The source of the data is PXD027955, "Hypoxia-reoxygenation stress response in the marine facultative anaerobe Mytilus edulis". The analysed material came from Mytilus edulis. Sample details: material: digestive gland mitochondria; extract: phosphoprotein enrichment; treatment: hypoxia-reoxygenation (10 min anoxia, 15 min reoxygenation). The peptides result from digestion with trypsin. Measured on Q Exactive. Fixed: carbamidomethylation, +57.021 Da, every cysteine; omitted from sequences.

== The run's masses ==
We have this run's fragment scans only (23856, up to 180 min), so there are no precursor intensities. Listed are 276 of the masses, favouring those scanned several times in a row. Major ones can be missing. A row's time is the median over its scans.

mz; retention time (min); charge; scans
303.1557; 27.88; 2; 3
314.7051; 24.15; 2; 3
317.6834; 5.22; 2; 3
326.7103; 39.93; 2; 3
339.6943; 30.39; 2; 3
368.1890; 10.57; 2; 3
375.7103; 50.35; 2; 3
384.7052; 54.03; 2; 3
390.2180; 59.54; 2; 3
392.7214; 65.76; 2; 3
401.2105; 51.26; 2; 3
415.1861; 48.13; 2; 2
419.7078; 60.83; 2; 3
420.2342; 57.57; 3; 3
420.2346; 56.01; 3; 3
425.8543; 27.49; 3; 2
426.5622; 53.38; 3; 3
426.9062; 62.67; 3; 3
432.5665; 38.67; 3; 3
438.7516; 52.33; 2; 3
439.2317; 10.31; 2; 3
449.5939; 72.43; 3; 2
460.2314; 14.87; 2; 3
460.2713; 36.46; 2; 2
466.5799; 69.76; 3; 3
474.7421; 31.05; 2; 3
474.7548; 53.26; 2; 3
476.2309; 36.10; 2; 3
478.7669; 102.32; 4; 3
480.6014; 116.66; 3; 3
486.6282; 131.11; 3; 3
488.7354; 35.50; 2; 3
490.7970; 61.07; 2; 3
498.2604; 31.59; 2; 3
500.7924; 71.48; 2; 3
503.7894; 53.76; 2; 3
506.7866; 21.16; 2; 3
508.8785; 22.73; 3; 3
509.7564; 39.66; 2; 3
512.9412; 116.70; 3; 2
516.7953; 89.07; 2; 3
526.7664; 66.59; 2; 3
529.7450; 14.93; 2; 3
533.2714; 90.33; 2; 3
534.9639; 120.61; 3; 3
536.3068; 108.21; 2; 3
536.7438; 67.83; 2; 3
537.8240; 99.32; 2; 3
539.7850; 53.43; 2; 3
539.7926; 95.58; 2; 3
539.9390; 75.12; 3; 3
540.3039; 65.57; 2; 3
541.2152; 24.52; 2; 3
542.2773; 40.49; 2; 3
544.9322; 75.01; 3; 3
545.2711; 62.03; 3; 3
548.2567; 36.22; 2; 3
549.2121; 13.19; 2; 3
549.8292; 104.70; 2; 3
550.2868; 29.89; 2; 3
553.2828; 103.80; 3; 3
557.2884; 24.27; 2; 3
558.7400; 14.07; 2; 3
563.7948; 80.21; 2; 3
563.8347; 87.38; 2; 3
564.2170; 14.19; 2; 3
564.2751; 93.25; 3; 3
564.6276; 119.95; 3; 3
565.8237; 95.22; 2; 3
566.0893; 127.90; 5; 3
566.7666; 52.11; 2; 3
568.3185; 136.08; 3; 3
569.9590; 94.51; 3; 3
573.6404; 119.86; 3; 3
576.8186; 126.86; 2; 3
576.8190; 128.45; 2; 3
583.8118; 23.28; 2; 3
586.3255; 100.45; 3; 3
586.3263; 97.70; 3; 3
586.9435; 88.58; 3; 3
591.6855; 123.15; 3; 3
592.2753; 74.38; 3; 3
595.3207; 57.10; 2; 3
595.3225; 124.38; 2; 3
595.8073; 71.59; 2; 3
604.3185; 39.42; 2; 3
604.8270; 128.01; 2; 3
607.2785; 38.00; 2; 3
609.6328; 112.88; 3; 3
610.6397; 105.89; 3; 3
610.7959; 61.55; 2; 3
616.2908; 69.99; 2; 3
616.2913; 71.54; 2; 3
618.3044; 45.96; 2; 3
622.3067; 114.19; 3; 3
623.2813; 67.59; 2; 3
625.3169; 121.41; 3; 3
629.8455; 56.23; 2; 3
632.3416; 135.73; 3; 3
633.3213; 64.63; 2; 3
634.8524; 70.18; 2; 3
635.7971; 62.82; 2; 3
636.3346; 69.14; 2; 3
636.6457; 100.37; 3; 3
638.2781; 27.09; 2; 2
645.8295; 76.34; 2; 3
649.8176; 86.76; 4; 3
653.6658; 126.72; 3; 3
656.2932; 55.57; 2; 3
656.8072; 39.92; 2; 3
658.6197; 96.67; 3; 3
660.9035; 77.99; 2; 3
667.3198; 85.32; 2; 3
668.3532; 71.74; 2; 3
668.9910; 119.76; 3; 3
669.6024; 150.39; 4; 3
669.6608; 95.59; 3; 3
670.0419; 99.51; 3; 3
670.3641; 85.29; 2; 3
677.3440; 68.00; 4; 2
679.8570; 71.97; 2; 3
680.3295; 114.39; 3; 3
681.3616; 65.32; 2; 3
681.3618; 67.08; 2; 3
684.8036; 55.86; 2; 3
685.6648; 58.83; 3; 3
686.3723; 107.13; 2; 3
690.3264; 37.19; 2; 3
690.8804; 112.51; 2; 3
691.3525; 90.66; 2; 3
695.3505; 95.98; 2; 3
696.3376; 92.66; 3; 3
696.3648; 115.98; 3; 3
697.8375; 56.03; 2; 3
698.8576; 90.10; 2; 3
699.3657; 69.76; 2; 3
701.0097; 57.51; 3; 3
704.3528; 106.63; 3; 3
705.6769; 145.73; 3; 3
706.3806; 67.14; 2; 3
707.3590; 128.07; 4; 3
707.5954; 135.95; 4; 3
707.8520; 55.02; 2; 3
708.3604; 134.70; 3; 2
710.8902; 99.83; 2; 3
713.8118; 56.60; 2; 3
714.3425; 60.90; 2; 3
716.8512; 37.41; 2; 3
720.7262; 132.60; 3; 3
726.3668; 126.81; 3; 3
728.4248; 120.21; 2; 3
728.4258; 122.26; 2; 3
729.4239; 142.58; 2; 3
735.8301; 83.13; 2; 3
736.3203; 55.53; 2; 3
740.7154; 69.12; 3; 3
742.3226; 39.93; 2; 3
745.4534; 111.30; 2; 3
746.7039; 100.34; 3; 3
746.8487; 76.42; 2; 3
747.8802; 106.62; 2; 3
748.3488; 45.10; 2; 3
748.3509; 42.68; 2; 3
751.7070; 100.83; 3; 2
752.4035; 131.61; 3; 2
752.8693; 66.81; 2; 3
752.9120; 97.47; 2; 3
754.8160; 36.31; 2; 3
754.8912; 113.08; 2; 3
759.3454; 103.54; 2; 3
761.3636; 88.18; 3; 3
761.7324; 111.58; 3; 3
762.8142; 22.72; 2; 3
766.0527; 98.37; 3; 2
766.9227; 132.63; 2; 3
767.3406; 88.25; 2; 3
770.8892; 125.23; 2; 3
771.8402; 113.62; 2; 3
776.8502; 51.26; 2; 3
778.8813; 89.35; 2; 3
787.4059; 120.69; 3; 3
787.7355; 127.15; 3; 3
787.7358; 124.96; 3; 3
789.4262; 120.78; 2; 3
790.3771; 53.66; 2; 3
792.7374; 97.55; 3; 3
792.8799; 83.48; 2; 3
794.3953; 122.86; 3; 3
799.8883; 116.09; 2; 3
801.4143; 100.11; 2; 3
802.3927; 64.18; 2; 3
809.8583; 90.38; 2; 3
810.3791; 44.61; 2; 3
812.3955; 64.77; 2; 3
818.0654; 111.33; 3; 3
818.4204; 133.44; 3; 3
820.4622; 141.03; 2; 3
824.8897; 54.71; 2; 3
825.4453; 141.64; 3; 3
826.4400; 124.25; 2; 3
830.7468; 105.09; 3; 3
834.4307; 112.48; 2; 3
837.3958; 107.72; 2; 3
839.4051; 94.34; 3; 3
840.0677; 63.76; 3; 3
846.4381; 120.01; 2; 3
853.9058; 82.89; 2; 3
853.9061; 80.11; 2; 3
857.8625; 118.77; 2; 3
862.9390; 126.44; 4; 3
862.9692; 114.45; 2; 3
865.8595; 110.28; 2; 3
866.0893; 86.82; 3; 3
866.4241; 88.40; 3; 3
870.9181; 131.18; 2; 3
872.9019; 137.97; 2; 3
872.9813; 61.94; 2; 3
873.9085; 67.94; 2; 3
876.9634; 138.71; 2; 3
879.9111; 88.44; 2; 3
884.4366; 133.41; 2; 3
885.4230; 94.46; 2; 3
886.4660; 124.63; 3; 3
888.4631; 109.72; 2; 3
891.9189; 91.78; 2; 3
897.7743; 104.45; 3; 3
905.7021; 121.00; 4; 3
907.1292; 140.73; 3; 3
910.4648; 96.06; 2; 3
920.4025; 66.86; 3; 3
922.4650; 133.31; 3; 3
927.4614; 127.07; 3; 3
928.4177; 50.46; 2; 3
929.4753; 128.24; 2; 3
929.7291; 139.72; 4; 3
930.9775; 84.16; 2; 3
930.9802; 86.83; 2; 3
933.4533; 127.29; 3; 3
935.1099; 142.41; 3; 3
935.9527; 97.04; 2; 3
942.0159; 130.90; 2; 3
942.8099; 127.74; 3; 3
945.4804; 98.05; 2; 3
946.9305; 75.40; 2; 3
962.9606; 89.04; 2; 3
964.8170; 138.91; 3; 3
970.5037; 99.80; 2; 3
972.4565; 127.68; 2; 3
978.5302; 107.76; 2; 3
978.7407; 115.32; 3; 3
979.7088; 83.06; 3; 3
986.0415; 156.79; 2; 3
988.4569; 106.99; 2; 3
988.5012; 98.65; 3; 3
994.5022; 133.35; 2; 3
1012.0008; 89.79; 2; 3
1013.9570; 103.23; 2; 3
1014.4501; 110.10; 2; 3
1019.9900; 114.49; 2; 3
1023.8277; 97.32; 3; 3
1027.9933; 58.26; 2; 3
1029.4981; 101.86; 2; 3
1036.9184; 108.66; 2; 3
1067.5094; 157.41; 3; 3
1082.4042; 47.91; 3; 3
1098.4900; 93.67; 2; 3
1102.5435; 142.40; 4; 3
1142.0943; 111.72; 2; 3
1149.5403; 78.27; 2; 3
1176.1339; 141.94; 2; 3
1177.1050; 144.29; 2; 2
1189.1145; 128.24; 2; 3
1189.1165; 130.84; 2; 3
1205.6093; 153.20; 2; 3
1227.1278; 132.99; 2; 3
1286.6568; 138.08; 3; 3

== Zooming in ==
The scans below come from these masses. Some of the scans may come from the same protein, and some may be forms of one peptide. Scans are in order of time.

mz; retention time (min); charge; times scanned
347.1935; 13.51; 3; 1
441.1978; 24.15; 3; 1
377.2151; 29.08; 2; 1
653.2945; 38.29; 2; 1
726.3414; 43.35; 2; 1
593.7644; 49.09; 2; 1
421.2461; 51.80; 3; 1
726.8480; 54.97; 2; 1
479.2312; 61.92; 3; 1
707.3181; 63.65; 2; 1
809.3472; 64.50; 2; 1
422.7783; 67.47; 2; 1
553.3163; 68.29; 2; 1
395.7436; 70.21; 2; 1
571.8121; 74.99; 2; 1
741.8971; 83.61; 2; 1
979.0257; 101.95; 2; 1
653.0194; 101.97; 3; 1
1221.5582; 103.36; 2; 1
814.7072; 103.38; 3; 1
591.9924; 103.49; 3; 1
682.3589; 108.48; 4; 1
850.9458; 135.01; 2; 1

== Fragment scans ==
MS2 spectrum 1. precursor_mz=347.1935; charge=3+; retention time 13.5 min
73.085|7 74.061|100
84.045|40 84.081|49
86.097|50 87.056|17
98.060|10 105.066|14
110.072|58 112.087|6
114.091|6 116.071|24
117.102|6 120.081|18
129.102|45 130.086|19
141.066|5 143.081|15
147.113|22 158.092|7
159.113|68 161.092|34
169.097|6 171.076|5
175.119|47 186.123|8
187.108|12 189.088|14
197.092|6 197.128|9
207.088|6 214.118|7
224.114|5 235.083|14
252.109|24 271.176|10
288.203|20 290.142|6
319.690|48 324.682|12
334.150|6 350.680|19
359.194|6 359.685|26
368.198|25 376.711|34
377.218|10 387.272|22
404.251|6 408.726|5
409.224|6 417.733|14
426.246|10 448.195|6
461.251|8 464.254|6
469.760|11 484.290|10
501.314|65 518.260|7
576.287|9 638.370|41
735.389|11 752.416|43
Annotated peaks: -
Sequences that fit: no confident match

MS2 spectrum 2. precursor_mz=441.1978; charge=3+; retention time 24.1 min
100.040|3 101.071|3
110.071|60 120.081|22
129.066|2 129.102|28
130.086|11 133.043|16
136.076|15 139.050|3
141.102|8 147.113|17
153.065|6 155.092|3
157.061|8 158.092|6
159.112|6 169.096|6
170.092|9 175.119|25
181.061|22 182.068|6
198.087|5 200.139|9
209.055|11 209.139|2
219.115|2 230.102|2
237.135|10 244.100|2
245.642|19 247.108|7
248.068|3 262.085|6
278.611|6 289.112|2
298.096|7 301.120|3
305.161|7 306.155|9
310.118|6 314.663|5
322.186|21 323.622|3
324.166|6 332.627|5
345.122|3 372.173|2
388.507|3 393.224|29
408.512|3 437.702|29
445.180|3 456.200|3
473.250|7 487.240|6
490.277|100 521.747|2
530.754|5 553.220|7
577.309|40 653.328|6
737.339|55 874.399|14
Annotated peaks:
110.071,imm. H
120.081,imm. F
133.043,imm. C(cam)
141.102,int(PA-CO)
158.092,y_1-NH3
169.096,int(PA)
175.119,y_1
198.087,b_2-CH4SO
209.139,int(VH-CO)
219.115,int(AF)
237.135,int(VH)
245.642,y_4^2
248.068,int(CS)
262.085,b_2
298.096,int(HC)
305.161,y_2-NH3
306.155,int(SVH-H2O)
322.186,y_2
324.166,int(SVH)
345.122,int(CSP)
393.224,y_3
437.702,y_7^2
473.250,y_4-NH3
487.240,y_8^2
490.277,y_4
521.747,y_9-H2O^2
530.754,y_9^2
577.309,y_5
737.339,y_6
874.399,y_7
Sequences that fit:
- NM[+15.9949]SVHCSPAFR [99%]
From: Small ribosomal subunit protein uS17 (MEDL_13170, A0A8S3QVD1)

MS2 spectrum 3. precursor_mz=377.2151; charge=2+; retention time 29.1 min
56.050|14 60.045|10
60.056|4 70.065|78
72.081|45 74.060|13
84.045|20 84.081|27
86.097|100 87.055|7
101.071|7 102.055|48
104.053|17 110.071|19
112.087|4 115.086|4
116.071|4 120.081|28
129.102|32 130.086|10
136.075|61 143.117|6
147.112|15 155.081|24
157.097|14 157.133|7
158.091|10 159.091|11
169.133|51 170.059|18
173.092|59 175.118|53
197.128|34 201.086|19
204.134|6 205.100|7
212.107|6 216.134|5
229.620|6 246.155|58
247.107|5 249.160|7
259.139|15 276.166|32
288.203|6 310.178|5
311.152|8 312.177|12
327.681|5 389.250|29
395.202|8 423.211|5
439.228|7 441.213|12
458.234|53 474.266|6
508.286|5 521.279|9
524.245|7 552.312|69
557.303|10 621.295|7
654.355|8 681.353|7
Annotated peaks:
70.065,imm. P
72.081,imm. V
112.087,imm. R-NH3
158.091,y_1-NH3
169.133,a_2
175.118,y_1
197.128,b_2
229.620,y_4^2
246.155,y_2
327.681,y_6^2
458.234,y_4
557.303,y_5
654.355,y_6
Sequences that fit:
- VPVPDAR [98%]
From: Obg-like ATPase 1 (MEDL_55039, A0A8S3UGN8)

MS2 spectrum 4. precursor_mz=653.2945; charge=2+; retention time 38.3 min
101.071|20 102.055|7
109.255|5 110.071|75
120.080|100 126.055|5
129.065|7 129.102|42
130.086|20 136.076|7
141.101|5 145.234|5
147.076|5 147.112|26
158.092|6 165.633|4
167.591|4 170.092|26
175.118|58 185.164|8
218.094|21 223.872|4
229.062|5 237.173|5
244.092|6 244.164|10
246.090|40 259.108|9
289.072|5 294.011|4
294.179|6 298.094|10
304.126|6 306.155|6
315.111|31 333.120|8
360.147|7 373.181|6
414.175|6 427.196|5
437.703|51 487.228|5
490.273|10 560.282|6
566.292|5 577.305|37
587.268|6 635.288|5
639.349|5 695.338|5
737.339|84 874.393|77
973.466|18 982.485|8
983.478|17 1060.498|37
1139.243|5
Compared with scan 2, the neutral mass is about 16.00 Da lighter. Recurring here: that scan's y_1, y_4, y_5, y_6, y_7, y_7^2 and y_8^2. Shifted by that mass: that scan's b_2 to 246.090.
Annotated peaks:
110.071,imm. H
120.080,imm. F
158.092,y_1-NH3
175.118,y_1
218.094,a_2
229.062,b_2-NH3
246.090,b_2
298.094,int(HC)
315.111,b_3-H2O
333.120,b_3
414.175,b_4-H2O
437.703,y_7^2
487.228,y_8^2
490.273,y_4
560.282,y_5-NH3
577.305,y_5
587.268,y_10-H2O^2
737.339,y_6
874.393,y_7
973.466,y_8
1060.498,y_9
Sequences that fit:
- NMSVHCSPAFR [99%]
From: Small ribosomal subunit protein uS17 (MEDL_13170, A0A8S3QVD1)

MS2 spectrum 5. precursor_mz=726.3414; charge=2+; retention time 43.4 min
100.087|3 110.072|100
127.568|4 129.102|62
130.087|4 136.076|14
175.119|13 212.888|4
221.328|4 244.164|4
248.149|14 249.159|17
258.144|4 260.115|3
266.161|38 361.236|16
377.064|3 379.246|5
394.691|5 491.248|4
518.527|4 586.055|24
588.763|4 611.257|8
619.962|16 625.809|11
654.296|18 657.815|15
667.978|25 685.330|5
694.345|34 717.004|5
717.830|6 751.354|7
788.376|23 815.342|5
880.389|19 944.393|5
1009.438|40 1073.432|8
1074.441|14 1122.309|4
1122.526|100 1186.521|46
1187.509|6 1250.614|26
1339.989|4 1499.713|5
Annotated peaks:
110.072,imm. H
136.076,imm. Y
175.119,y_1
248.149,b_2-H2O
266.161,b_2
361.236,b_3-H2O
379.246,b_3
491.248,b_8-H2O^2
625.809,y_10-CH4SO^2
657.815,y_10^2
694.345,parent-CH4SO^2
717.830,parent-NH3^2
751.354,y_6-CH4SO
815.342,y_6
944.393,y_7
1009.438,y_8-CH4SO
1073.432,y_8
1122.526,y_9-CH4SO
1186.521,y_9
1250.614,y_10-CH4SO
Sequences that fit:
- HKLEEYAQM[+15.9949]MR [55%]
- HKLEEYAQMM[+15.9949]R [45%]
From: UspA domain-containing protein (MEDL_14608, A0A8S3QYF4)

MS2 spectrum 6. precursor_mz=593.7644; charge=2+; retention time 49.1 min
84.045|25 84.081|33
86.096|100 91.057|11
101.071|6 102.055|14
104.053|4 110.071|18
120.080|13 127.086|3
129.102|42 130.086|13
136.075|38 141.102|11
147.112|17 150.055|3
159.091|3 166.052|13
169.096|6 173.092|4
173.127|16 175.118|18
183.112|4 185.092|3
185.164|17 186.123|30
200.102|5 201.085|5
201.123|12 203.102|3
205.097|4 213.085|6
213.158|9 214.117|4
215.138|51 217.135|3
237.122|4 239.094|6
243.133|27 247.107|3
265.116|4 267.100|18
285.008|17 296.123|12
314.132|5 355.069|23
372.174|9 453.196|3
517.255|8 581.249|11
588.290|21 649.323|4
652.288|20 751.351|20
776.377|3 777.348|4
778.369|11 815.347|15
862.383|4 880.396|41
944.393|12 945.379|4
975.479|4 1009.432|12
Annotated peaks:
84.045,imm. E-H2O
86.096,imm. L/I
101.071,imm. Q
102.055,imm. E
104.053,imm. M
136.075,imm. Y
175.118,y_1
215.138,a_2
243.133,b_2
372.174,b_3
453.196,y_3
517.255,y_4-CH4SO
581.249,y_4
588.290,y_5-CH4SO
652.288,y_5
751.351,y_6-CH4SO
815.347,y_6
880.396,y_7-CH4SO
944.393,y_7
1009.432,y_8-CH4SO
Sequences that fit:
- LEEYAQM[+15.9949]MR [60%]
- LEEYAQMM[+15.9949]R [40%]
From: UspA domain-containing protein (MEDL_14608, A0A8S3QYF4)

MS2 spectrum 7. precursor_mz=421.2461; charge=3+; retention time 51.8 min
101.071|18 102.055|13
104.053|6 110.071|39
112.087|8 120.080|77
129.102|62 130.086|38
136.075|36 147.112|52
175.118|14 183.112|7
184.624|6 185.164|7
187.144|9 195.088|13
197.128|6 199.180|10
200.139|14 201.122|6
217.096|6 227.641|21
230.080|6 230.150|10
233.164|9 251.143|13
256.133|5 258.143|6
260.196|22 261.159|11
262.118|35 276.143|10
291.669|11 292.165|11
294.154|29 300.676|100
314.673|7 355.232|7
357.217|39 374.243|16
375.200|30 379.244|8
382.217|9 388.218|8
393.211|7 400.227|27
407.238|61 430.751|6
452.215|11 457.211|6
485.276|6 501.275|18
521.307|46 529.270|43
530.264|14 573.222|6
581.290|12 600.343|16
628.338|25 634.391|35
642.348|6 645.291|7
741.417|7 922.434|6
Annotated peaks:
102.055,imm. E
112.087,imm. R-NH3
120.080,imm. F
129.102,y_1-H2O
130.086,y_1-NH3
147.112,y_1
256.133,b_5-H2O^2
260.196,y_2
261.159,y_4^2
314.673,b_6^2
375.200,int(IFN)
501.275,a_5
521.307,y_4
529.270,b_5
600.343,a_6
628.338,b_6
634.391,y_5
741.417,b_7
Sequences that fit:
- RESGVVIFNLK [99%]
From: COL6A (MEDL_65096, A0A8S3V6X8)

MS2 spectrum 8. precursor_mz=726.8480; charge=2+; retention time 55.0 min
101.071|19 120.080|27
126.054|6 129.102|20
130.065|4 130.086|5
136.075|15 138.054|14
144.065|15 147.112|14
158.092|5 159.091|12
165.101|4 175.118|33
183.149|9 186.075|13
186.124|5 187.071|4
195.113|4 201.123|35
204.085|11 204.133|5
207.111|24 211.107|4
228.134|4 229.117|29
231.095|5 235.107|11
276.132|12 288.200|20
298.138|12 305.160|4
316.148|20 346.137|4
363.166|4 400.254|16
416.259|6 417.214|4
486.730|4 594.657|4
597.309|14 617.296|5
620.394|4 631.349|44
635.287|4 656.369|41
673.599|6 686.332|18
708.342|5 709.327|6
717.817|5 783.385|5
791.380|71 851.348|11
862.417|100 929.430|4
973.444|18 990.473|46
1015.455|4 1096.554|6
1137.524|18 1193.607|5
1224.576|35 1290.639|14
Annotated peaks:
101.071,imm. Q
120.080,imm. F
158.092,y_1-NH3
175.118,y_1
201.123,a_2
207.111,int(SF-CO)
211.107,b_2-H2O
229.117,b_2
235.107,int(SF)
276.132,int(FQ)
288.200,y_2
298.138,b_3-H2O
316.148,b_3
363.166,int(SFQ)
416.259,y_4
486.730,y_10-H2O^2
631.349,y_7
791.380,y_8
862.417,y_9
973.444,y_10-NH3
990.473,y_10
1224.576,y_12
Sequences that fit:
- VESFQACGGTGAIR [99%]
From: aspartate transaminase (MEDL_51189, A0A8S3U0D9)

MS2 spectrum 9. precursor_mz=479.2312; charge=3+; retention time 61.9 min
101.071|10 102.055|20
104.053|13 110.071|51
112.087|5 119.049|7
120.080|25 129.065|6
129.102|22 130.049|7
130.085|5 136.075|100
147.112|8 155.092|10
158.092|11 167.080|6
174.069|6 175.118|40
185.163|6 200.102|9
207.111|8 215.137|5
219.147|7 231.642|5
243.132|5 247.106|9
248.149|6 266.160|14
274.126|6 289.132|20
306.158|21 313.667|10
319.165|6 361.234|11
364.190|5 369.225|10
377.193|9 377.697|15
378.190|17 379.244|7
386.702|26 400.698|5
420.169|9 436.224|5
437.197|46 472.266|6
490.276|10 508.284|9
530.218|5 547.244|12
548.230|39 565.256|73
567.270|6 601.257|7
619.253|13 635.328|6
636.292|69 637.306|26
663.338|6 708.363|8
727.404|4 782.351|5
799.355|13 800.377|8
Annotated peaks:
101.071,imm. Q
102.055,imm. E
104.053,imm. M
110.071,imm. H
112.087,imm. R-NH3
136.075,imm. Y
158.092,y_1-NH3
175.118,y_1
200.102,int(AQ)
215.137,int(LE-CO)
243.132,int(LE)
248.149,b_2-H2O
266.160,b_2
289.132,y_2-NH3
306.158,y_2
319.165,b_5^2
361.234,b_3-H2O
379.244,b_3
400.698,b_6^2
420.169,y_3-NH3
437.197,y_3
490.276,b_4-H2O
508.284,b_4
547.244,y_4-H2O
548.230,y_4-NH3
565.256,y_4
636.292,y_5
799.355,y_6
Sequences that fit:
- HKLEEYAQMMR [99%]
From: UspA domain-containing protein (MEDL_14608, A0A8S3QYF4)

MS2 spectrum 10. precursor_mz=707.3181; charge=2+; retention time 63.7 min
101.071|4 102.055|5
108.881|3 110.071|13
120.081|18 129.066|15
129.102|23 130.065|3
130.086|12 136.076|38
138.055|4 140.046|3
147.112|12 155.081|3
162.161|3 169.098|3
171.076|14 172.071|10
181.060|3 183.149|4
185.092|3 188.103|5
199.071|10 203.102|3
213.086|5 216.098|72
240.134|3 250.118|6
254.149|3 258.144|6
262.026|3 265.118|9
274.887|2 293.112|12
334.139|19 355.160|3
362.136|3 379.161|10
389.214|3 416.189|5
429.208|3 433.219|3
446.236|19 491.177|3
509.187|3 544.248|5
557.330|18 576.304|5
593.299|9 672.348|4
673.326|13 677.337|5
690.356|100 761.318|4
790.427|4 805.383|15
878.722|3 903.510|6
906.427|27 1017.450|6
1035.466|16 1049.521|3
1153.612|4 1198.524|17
Annotated peaks:
101.071,imm. Q
102.055,imm. E
120.081,imm. F
129.102,y_1-H2O
130.086,y_1-NH3
136.076,imm. Y
147.112,y_1
172.071,int(GN)
185.092,int(DP-CO)
188.103,a_2
199.071,b_2-NH3
213.086,int(DP)
216.098,b_2
258.144,y_2-NH3
265.118,int(YE-CO)
293.112,int(YE)
362.136,b_3-NH3
379.161,b_3
389.214,y_3
416.189,int(PFGN)
429.208,y_4-NH3
446.236,y_4
491.177,b_4-NH3
509.187,int(YETD)
544.248,int(PFGNQ)
593.299,y_5
673.326,y_6-NH3
690.356,y_6
805.383,y_7
906.427,y_8
1017.450,y_9-H2O
1035.466,y_9
1198.524,y_10
Sequences that fit:
- TNYETDPFGNQK [99%]
From: SHSP domain-containing protein (MEDL_23235, A0A8S3RLT0)

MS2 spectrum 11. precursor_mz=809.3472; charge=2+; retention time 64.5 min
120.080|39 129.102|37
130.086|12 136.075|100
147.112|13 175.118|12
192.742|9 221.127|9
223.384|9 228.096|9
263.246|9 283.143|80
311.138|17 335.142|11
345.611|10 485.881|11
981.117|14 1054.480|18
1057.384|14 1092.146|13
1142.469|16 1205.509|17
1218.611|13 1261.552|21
Annotated peaks: -
Sequences that fit: not identified

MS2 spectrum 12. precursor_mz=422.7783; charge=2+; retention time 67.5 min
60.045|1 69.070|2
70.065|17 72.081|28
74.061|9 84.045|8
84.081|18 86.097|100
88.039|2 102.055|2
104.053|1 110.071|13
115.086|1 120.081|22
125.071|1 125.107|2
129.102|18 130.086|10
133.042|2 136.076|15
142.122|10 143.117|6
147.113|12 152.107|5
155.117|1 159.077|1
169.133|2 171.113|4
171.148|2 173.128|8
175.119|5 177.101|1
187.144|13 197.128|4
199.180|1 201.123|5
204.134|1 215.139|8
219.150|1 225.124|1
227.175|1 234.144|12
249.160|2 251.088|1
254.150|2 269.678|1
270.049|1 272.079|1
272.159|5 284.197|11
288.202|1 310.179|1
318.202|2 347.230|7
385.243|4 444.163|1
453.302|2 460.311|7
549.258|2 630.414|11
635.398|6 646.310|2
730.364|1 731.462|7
Annotated peaks:
60.045,imm. S
74.061,imm. T
84.081,imm. K-NH3
86.097,imm. L/I
129.102,y_1-H2O
130.086,y_1-NH3
143.117,int(GI-CO)
147.113,y_1
159.077,int(TG)
171.113,int(GI)
173.128,int(LS-CO)
187.144,a_2
197.128,b_2-H2O
199.180,int(IL-CO)
201.123,int(LS)
215.139,b_2
227.175,int(IL)
234.144,y_2
254.150,b_3-H2O
272.159,b_3
284.197,int(GIL)
347.230,y_3
385.243,b_4
460.311,y_4
630.414,y_6
731.462,y_7
Sequences that fit:
- LTGILLSK [99%]
From: Uncharacterized protein (MEDL_8298, A0A8S3QB74)

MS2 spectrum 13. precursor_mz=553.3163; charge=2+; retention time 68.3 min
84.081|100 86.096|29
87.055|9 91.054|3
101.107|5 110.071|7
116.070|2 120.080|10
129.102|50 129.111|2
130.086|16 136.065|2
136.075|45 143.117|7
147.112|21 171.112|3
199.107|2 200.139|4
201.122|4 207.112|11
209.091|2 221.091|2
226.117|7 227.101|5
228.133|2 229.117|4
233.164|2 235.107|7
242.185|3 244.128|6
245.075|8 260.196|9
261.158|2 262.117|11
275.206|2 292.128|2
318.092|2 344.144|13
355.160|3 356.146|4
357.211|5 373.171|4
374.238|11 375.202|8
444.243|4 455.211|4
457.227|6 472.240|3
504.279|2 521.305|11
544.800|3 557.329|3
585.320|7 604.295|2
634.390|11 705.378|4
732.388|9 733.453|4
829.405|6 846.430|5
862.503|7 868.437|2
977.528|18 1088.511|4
Against scan 7, the neutral mass is about 156.10 Da lighter. Shared peaks include scan 7's y_1, y_2, y_4 and y_5. Shifted by that mass: scan 7's b_5 to 373.171 (b_4 here), b_6 to 472.240 (b_5 here), b_7 to 585.320 (b_6 here).
Annotated peaks:
84.081,imm. K-NH3
86.096,imm. L/I
87.055,imm. N
101.107,imm. K
120.080,imm. F
129.102,y_1-H2O
130.086,y_1-NH3
147.112,y_1
226.117,int(SGV-H2O)
242.185,y_2-H2O
244.128,int(SGV)
260.196,y_2
355.160,b_4-H2O
357.211,y_3-NH3
373.171,b_4
374.238,y_3
375.202,int(IFN)
444.243,a_5
472.240,b_5
504.279,y_4-NH3
521.305,y_4
544.800,parent-NH3^2
557.329,a_6
585.320,b_6
634.390,y_5
732.388,b_7
733.453,y_6
829.405,b_8-NH3
846.430,b_8
Sequences that fit:
- ESGVVIFNLK [99%]
From: COL6A (MEDL_65096, A0A8S3V6X8)

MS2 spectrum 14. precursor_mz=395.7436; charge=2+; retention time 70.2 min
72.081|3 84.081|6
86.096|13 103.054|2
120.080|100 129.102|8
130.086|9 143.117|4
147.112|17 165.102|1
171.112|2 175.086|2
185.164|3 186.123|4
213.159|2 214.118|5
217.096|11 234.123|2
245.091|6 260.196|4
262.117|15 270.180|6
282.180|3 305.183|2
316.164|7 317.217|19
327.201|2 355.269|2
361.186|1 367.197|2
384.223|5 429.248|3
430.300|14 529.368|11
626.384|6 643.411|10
Annotated peaks:
72.081,imm. V
84.081,imm. K-NH3
86.096,imm. L/I
120.080,imm. F
129.102,y_1-H2O
130.086,y_1-NH3
143.117,int(IG-CO)
147.112,y_1
171.112,int(IG)
185.164,int(VI-CO)
186.123,int(NV-CO)
213.159,int(VI)
214.118,int(NV)
234.123,a_2
245.091,b_2-NH3
260.196,y_2
262.117,b_2
270.180,int(VIG)
317.217,y_3
327.201,int(NVI)
361.186,b_3
384.223,int(NVIG)
430.300,y_4
529.368,y_5
626.384,y_6-NH3
643.411,y_6
Sequences that fit:
- FNVIGIK [99%]
From: Small ribosomal subunit protein uS17 (MEDL_13170, A0A8S3QVD1)

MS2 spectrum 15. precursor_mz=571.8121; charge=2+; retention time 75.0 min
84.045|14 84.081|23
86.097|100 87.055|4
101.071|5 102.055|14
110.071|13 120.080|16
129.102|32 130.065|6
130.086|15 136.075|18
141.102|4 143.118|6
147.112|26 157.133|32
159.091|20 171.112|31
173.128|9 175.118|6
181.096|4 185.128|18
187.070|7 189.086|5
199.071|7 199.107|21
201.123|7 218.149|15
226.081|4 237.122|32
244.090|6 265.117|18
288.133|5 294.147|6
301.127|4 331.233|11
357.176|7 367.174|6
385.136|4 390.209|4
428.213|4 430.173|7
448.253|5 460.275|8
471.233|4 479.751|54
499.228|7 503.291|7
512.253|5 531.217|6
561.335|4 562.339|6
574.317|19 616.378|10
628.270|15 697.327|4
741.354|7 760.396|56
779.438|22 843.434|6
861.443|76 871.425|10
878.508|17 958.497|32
Annotated peaks:
84.045,imm. E-H2O
84.081,imm. K-NH3
86.097,imm. L/I
87.055,imm. N
102.055,imm. E
129.102,y_1-H2O
130.086,y_1-NH3
147.112,y_1
157.133,a_2
159.091,imm. W
171.112,int(PT-CO)
181.096,int(PT-H2O)
185.128,b_2
199.107,int(PT)
201.123,y_2-NH3
218.149,y_2
226.081,int(NE-H2O)
244.090,int(NE)
288.133,int(TW)
301.127,int(WN)
331.233,y_3
357.176,int(NEL)
428.213,int(NELA)
430.173,int(WNE)
460.275,y_4
479.751,y_8^2
499.228,int(PTWN)
531.217,int(TWNE)
574.317,y_5
628.270,int(PTWNE)
741.354,int(PTWNEL)
760.396,y_6
843.434,y_7-H2O
861.443,y_7
958.497,y_8
Sequences that fit:
- LAPTWNELAK [99%]
From: TXNDC5 (MEDL_59222, A0A8S3UY61)

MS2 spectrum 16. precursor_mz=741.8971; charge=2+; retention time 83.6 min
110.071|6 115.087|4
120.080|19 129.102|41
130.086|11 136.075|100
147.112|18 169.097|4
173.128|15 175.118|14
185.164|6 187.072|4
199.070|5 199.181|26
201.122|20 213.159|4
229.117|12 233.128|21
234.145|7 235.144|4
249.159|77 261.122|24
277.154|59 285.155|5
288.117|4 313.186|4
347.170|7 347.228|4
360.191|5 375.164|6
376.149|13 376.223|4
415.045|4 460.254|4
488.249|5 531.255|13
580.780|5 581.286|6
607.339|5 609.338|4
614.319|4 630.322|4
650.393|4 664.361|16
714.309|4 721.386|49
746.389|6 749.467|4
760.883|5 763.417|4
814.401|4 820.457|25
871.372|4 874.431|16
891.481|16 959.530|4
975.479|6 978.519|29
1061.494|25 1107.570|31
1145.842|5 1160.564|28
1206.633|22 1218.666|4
Annotated peaks:
129.102,y_1-H2O
130.086,y_1-NH3
136.075,imm. Y
147.112,y_1
173.128,int(IS-CO)
185.164,int(LV-CO)
201.122,int(IS)
213.159,int(LV)
229.117,int(VE)
233.128,int(PY-CO)
234.145,y_2
249.159,a_2
261.122,int(PY)
277.154,b_2
285.155,int(AVGG)
288.117,int(ESA)
347.228,y_3
375.164,int(GGPY)
376.223,b_3
607.339,y_5
664.361,y_6
721.386,y_7
820.457,y_8
891.481,y_9
978.519,y_10
1107.570,y_11
1206.633,y_12
Sequences that fit:
- YLVESAVGGPYISK [99%]
From: Uncharacterized protein (MEDL_8298, A0A8S3QB74)

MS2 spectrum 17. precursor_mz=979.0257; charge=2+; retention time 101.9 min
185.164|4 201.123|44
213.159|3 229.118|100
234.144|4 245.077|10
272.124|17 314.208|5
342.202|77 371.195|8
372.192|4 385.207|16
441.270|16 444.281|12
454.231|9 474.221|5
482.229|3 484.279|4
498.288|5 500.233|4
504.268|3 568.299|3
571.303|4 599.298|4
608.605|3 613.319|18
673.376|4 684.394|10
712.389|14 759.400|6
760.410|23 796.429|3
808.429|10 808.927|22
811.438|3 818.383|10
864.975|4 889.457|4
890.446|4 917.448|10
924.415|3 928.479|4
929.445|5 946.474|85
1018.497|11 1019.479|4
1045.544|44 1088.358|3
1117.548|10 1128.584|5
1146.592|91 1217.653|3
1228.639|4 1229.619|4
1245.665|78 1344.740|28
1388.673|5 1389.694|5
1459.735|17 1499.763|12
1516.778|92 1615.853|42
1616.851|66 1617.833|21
Annotated peaks:
185.164,int(IV-CO)
201.123,a_2
213.159,int(IV)
229.118,b_2
234.144,y_2
272.124,int(VGD)
314.208,a_3
342.202,b_3
371.195,int(VGDV)
385.207,int(IVGD)
441.270,b_4
444.281,y_4
498.288,b_5
613.319,b_6
684.394,a_7
712.389,b_7
760.410,y_6
808.429,y_15^2
864.975,y_16^2
889.457,y_7
928.479,y_8-H2O
929.445,y_8-NH3
946.474,y_8
1045.544,y_9
1128.584,y_10-H2O
1146.592,y_10
1228.639,y_11-NH3
1245.665,y_11
1344.740,y_12
1459.735,y_13
1499.763,y_14-NH3
1516.778,y_14
1615.853,y_15
1616.851,y_15 iso1
Sequences that fit:
- DLIVGDVVTVGECRPLSK [99%]
From: Small ribosomal subunit protein uS17 (MEDL_13170, A0A8S3QVD1)

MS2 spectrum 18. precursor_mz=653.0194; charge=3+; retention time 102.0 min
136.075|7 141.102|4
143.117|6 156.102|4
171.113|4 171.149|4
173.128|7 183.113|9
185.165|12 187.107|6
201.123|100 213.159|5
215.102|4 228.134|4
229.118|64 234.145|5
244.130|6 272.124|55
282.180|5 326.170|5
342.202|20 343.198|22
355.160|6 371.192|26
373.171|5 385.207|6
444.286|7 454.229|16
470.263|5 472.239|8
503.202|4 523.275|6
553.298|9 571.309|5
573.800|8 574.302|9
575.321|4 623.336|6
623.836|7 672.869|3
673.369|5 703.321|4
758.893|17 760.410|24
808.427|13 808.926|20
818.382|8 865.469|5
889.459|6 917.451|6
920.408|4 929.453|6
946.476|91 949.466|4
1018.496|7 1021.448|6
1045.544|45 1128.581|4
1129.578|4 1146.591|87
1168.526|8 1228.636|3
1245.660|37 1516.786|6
Same neutral mass as scan 17, in a different charge state and at about the same time. Recurring here: scan 17's y_6, y_7, y_8, y_9, y_10, y_11, y_14 and y_15^2.
Annotated peaks:
185.165,int(IV-CO)
187.107,int(DV-CO)
201.123,a_2
213.159,int(IV)
215.102,int(DV)
229.118,b_2
234.145,y_2
272.124,int(VGD)
342.202,b_3
371.192,int(VGDV)
385.207,int(IVGD)
444.286,y_4
503.202,int(GECR)
523.275,y_9^2
573.800,y_10^2
574.302,y_10^2 iso1
623.336,y_11^2
623.836,y_11^2 iso1
672.869,y_12^2
673.369,y_12^2 iso1
758.893,y_14^2
760.410,y_6
808.427,y_15^2
808.926,y_15^2 iso1
889.459,y_7
929.453,y_8-NH3
946.476,y_8
1045.544,y_9
1128.581,y_10-H2O
1129.578,y_10-H2O iso1
1146.591,y_10
1228.636,y_11-NH3
1245.660,y_11
1516.786,y_14
Sequences that fit:
- DLIVGDVVTVGECRPLSK [99%]
From: Small ribosomal subunit protein uS17 (MEDL_13170, A0A8S3QVD1)

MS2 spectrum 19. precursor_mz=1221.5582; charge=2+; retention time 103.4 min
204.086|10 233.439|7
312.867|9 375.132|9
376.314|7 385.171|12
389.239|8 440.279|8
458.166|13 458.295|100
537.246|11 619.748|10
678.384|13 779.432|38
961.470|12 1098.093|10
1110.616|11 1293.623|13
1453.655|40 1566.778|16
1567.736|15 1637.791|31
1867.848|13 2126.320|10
Annotated peaks:
375.132,b_3
440.279,y_4-H2O
458.166,b_4-H2O
458.295,y_4
678.384,y_6
779.432,y_7
1293.623,y_12
1453.655,y_13
1566.778,y_14
1637.791,y_15
1867.848,y_17
Sequences that fit:
- VDCTVETALCADNDVTGYPTIK [90%]
From: TXNDC5 (MEDL_59222, A0A8S3UY61)

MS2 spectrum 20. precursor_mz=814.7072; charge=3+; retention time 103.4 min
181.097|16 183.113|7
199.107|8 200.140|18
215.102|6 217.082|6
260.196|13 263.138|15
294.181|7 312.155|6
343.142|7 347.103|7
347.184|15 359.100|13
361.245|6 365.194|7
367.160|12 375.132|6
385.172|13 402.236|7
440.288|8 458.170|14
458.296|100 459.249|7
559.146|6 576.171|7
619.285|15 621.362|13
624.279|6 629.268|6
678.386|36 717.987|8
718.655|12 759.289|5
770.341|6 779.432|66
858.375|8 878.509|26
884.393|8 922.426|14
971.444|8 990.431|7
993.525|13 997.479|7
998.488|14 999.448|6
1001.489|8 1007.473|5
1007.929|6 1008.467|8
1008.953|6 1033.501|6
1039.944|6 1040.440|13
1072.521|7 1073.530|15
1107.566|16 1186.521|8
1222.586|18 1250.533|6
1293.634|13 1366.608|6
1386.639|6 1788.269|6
The same neutral mass as scan 19, in a different charge state and at about the same time. The peaks in common include that scan's b_3, y_4, y_6, y_7 and y_12.
Annotated peaks:
181.097,int(PT-H2O)
199.107,int(PT)
215.102,b_2
260.196,y_2
347.103,int(CAD)
361.245,y_3
375.132,b_3
440.288,y_4-H2O
458.170,b_4-H2O
458.296,y_4
621.362,y_5
678.386,y_6
779.432,y_7
858.375,b_8-H2O
878.509,y_8
971.444,b_9-H2O
993.525,y_9
1107.566,y_10
1222.586,y_11
1293.634,y_12
Sequences that fit:
- VDCTVETALCADNDVTGYPTIK [99%]
From: TXNDC5 (MEDL_59222, A0A8S3UY61)

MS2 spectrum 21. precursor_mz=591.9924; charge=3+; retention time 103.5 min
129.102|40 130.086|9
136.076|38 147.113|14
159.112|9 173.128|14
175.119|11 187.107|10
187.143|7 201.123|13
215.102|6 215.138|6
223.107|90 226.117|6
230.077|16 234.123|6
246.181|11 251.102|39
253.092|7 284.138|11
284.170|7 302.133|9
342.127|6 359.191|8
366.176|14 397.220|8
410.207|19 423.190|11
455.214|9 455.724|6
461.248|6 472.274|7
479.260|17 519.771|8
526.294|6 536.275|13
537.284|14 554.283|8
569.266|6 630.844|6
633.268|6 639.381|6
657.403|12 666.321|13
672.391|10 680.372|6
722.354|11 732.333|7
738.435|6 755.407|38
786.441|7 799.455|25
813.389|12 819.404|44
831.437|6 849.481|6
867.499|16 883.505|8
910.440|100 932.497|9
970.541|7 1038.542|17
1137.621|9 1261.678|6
Annotated peaks:
129.102,y_1-H2O
130.086,y_1-NH3
147.113,y_1
173.128,y_3^2
201.123,b_2
246.181,y_2
479.260,b_9-H2O^2
630.844,y_11^2
680.372,y_12^2
799.455,y_7
Sequences that fit:
- LSVDVGEFKPDEIVVK [90%]
From: SHSP domain-containing protein (MEDL_23235, A0A8S3RLT0)

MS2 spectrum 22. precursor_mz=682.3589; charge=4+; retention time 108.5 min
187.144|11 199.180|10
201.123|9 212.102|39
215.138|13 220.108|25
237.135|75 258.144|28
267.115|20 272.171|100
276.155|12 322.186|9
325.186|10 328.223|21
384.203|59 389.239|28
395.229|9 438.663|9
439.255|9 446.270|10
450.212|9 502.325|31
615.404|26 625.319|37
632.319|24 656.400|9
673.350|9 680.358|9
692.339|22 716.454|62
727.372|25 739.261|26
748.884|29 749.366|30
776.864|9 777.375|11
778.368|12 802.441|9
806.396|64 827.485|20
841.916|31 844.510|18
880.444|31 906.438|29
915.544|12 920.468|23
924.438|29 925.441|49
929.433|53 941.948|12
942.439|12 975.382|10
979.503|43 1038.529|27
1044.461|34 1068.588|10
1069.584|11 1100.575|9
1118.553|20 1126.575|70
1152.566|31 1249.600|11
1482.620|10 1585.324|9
Annotated peaks:
212.102,b_2
258.144,y_2-H2O
276.155,y_2
322.186,int(HLA)
328.223,int(TLL)
389.239,y_3
450.212,b_4
502.325,y_4
615.404,y_5
692.339,b_12^2
716.454,y_6
748.884,b_13^2
749.366,b_7
806.396,b_14^2
827.485,y_7-NH3
841.916,b_15^2
844.510,y_7
906.438,b_16^2
915.544,y_8
941.948,b_17^2
1038.529,y_18-NH3^2
1118.553,b_10
Sequences that fit:
- NPTHLADQQIHQIDAEAQTLLIEK [99%]
From: Acidic fibroblast growth factor intracellular-binding protein,Acidic fibroblast growth factor intracellular-binding protein B (MEDL_15292, A0A8S3QYA7)

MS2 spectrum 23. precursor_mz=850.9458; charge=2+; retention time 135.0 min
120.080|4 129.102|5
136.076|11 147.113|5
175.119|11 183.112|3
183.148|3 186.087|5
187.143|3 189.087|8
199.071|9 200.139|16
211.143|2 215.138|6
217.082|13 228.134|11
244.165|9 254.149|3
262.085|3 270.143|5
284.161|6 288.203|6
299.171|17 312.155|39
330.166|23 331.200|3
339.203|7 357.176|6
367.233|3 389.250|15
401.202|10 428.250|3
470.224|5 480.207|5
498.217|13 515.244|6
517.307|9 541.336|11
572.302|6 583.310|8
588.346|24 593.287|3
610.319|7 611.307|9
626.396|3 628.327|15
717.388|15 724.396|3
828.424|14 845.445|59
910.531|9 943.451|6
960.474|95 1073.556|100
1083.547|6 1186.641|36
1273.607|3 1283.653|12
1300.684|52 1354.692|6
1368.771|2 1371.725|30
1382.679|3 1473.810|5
Annotated peaks:
175.119,y_1
186.087,int(AN)
187.143,int(TL-CO)
189.087,a_2
199.071,b_2-H2O
200.139,int(NL-CO)
215.138,int(TL)
217.082,b_2
228.134,int(NL)
288.203,y_2
299.171,int(LAN)
312.155,b_3-H2O
330.166,b_3
357.176,int(LDQ)
389.250,y_3
401.202,b_4
498.217,b_5-NH3
515.244,b_5
517.307,y_4
588.346,y_5
610.319,b_6-H2O
611.307,b_6-NH3
628.327,b_6
717.388,y_6
828.424,y_7-NH3
845.445,y_7
943.451,y_8-NH3
960.474,y_8
1073.556,y_9
1186.641,y_10
1283.653,y_11-NH3
1300.684,y_11
1354.692,y_12-NH3
1371.725,y_12
Sequences that fit:
- DTLANLLDQEAQTLR [99%]
From: UspA domain-containing protein (MEDL_14608, A0A8S3QYF4)

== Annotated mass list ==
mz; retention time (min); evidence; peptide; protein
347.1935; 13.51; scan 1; unlabelled; -
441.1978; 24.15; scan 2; NM[+15.9949]SVHCSPAFR; Small ribosomal subunit protein uS17 (A0A8S3QVD1)
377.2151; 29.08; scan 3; VPVPDAR; Obg-like ATPase 1 (A0A8S3UGN8)
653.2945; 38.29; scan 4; NMSVHCSPAFR; Small ribosomal subunit protein uS17 (A0A8S3QVD1)
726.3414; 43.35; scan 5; HKLEEYAQM[+15.9949]MR (site uncertain); UspA domain-containing protein (A0A8S3QYF4)
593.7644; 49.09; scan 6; LEEYAQM[+15.9949]MR (site uncertain); UspA domain-containing protein (A0A8S3QYF4)
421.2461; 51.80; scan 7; RESGVVIFNLK; COL6A (A0A8S3V6X8)
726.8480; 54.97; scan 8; VESFQACGGTGAIR; aspartate transaminase (A0A8S3U0D9)
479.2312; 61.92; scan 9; HKLEEYAQMMR; UspA domain-containing protein (A0A8S3QYF4)
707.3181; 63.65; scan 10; TNYETDPFGNQK; SHSP domain-containing protein (A0A8S3RLT0)
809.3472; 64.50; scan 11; unlabelled; -
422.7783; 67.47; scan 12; LTGILLSK; Uncharacterized protein (A0A8S3QB74)
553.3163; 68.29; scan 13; ESGVVIFNLK; COL6A (A0A8S3V6X8)
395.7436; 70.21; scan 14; FNVIGIK; Small ribosomal subunit protein uS17 (A0A8S3QVD1)
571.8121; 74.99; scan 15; LAPTWNELAK; TXNDC5 (A0A8S3UY61)
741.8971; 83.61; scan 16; YLVESAVGGPYISK; Uncharacterized protein (A0A8S3QB74)
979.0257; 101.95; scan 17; DLIVGDVVTVGECRPLSK; Small ribosomal subunit protein uS17 (A0A8S3QVD1)
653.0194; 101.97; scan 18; DLIVGDVVTVGECRPLSK; Small ribosomal subunit protein uS17 (A0A8S3QVD1)
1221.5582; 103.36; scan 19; VDCTVETALCADNDVTGYPTIK; TXNDC5 (A0A8S3UY61)
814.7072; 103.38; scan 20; VDCTVETALCADNDVTGYPTIK; TXNDC5 (A0A8S3UY61)
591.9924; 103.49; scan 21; LSVDVGEFKPDEIVVK; SHSP domain-containing protein (A0A8S3RLT0)
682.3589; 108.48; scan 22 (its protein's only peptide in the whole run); NPTHLADQQIHQIDAEAQTLLIEK; Acidic fibroblast growth factor intracellular-binding protein,Acidic fibroblast growth factor intracellular-binding protein B (A0A8S3QYA7) (rests on one peptide)
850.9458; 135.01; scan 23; DTLANLLDQEAQTLR; UspA domain-containing protein (A0A8S3QYF4)

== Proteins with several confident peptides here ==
- Scans 2, 4, 14, 17 and 18: 3 peptides of Small ribosomal subunit protein uS17 (MEDL_13170, A0A8S3QVD1). These scans cover residues 103-131 and 135-141 of its 202 residues.
- Scans 5, 6, 9 and 23: 3 peptides of UspA domain-containing protein (MEDL_14608, A0A8S3QYF4). These scans cover residues 67-92 of its 179 residues.
- Scans 7 and 13: 2 peptides of COL6A (MEDL_65096, A0A8S3V6X8). These scans cover residues 440-450 of its 585 residues.
- Scans 10 and 21: 2 peptides of SHSP domain-containing protein (MEDL_23235, A0A8S3RLT0). These scans cover residues 89-100 and 232-247 of its 348 residues.
- Scans 12 and 16: 2 peptides of Uncharacterized protein (MEDL_8298, A0A8S3QB74). These scans cover residues 22-29 and 796-809 of its 1102 residues.
- Scans 15, 19 and 20: 2 peptides of TXNDC5 (MEDL_59222, A0A8S3UY61). These scans cover residues 19-28 and 43-64 of its 184 residues.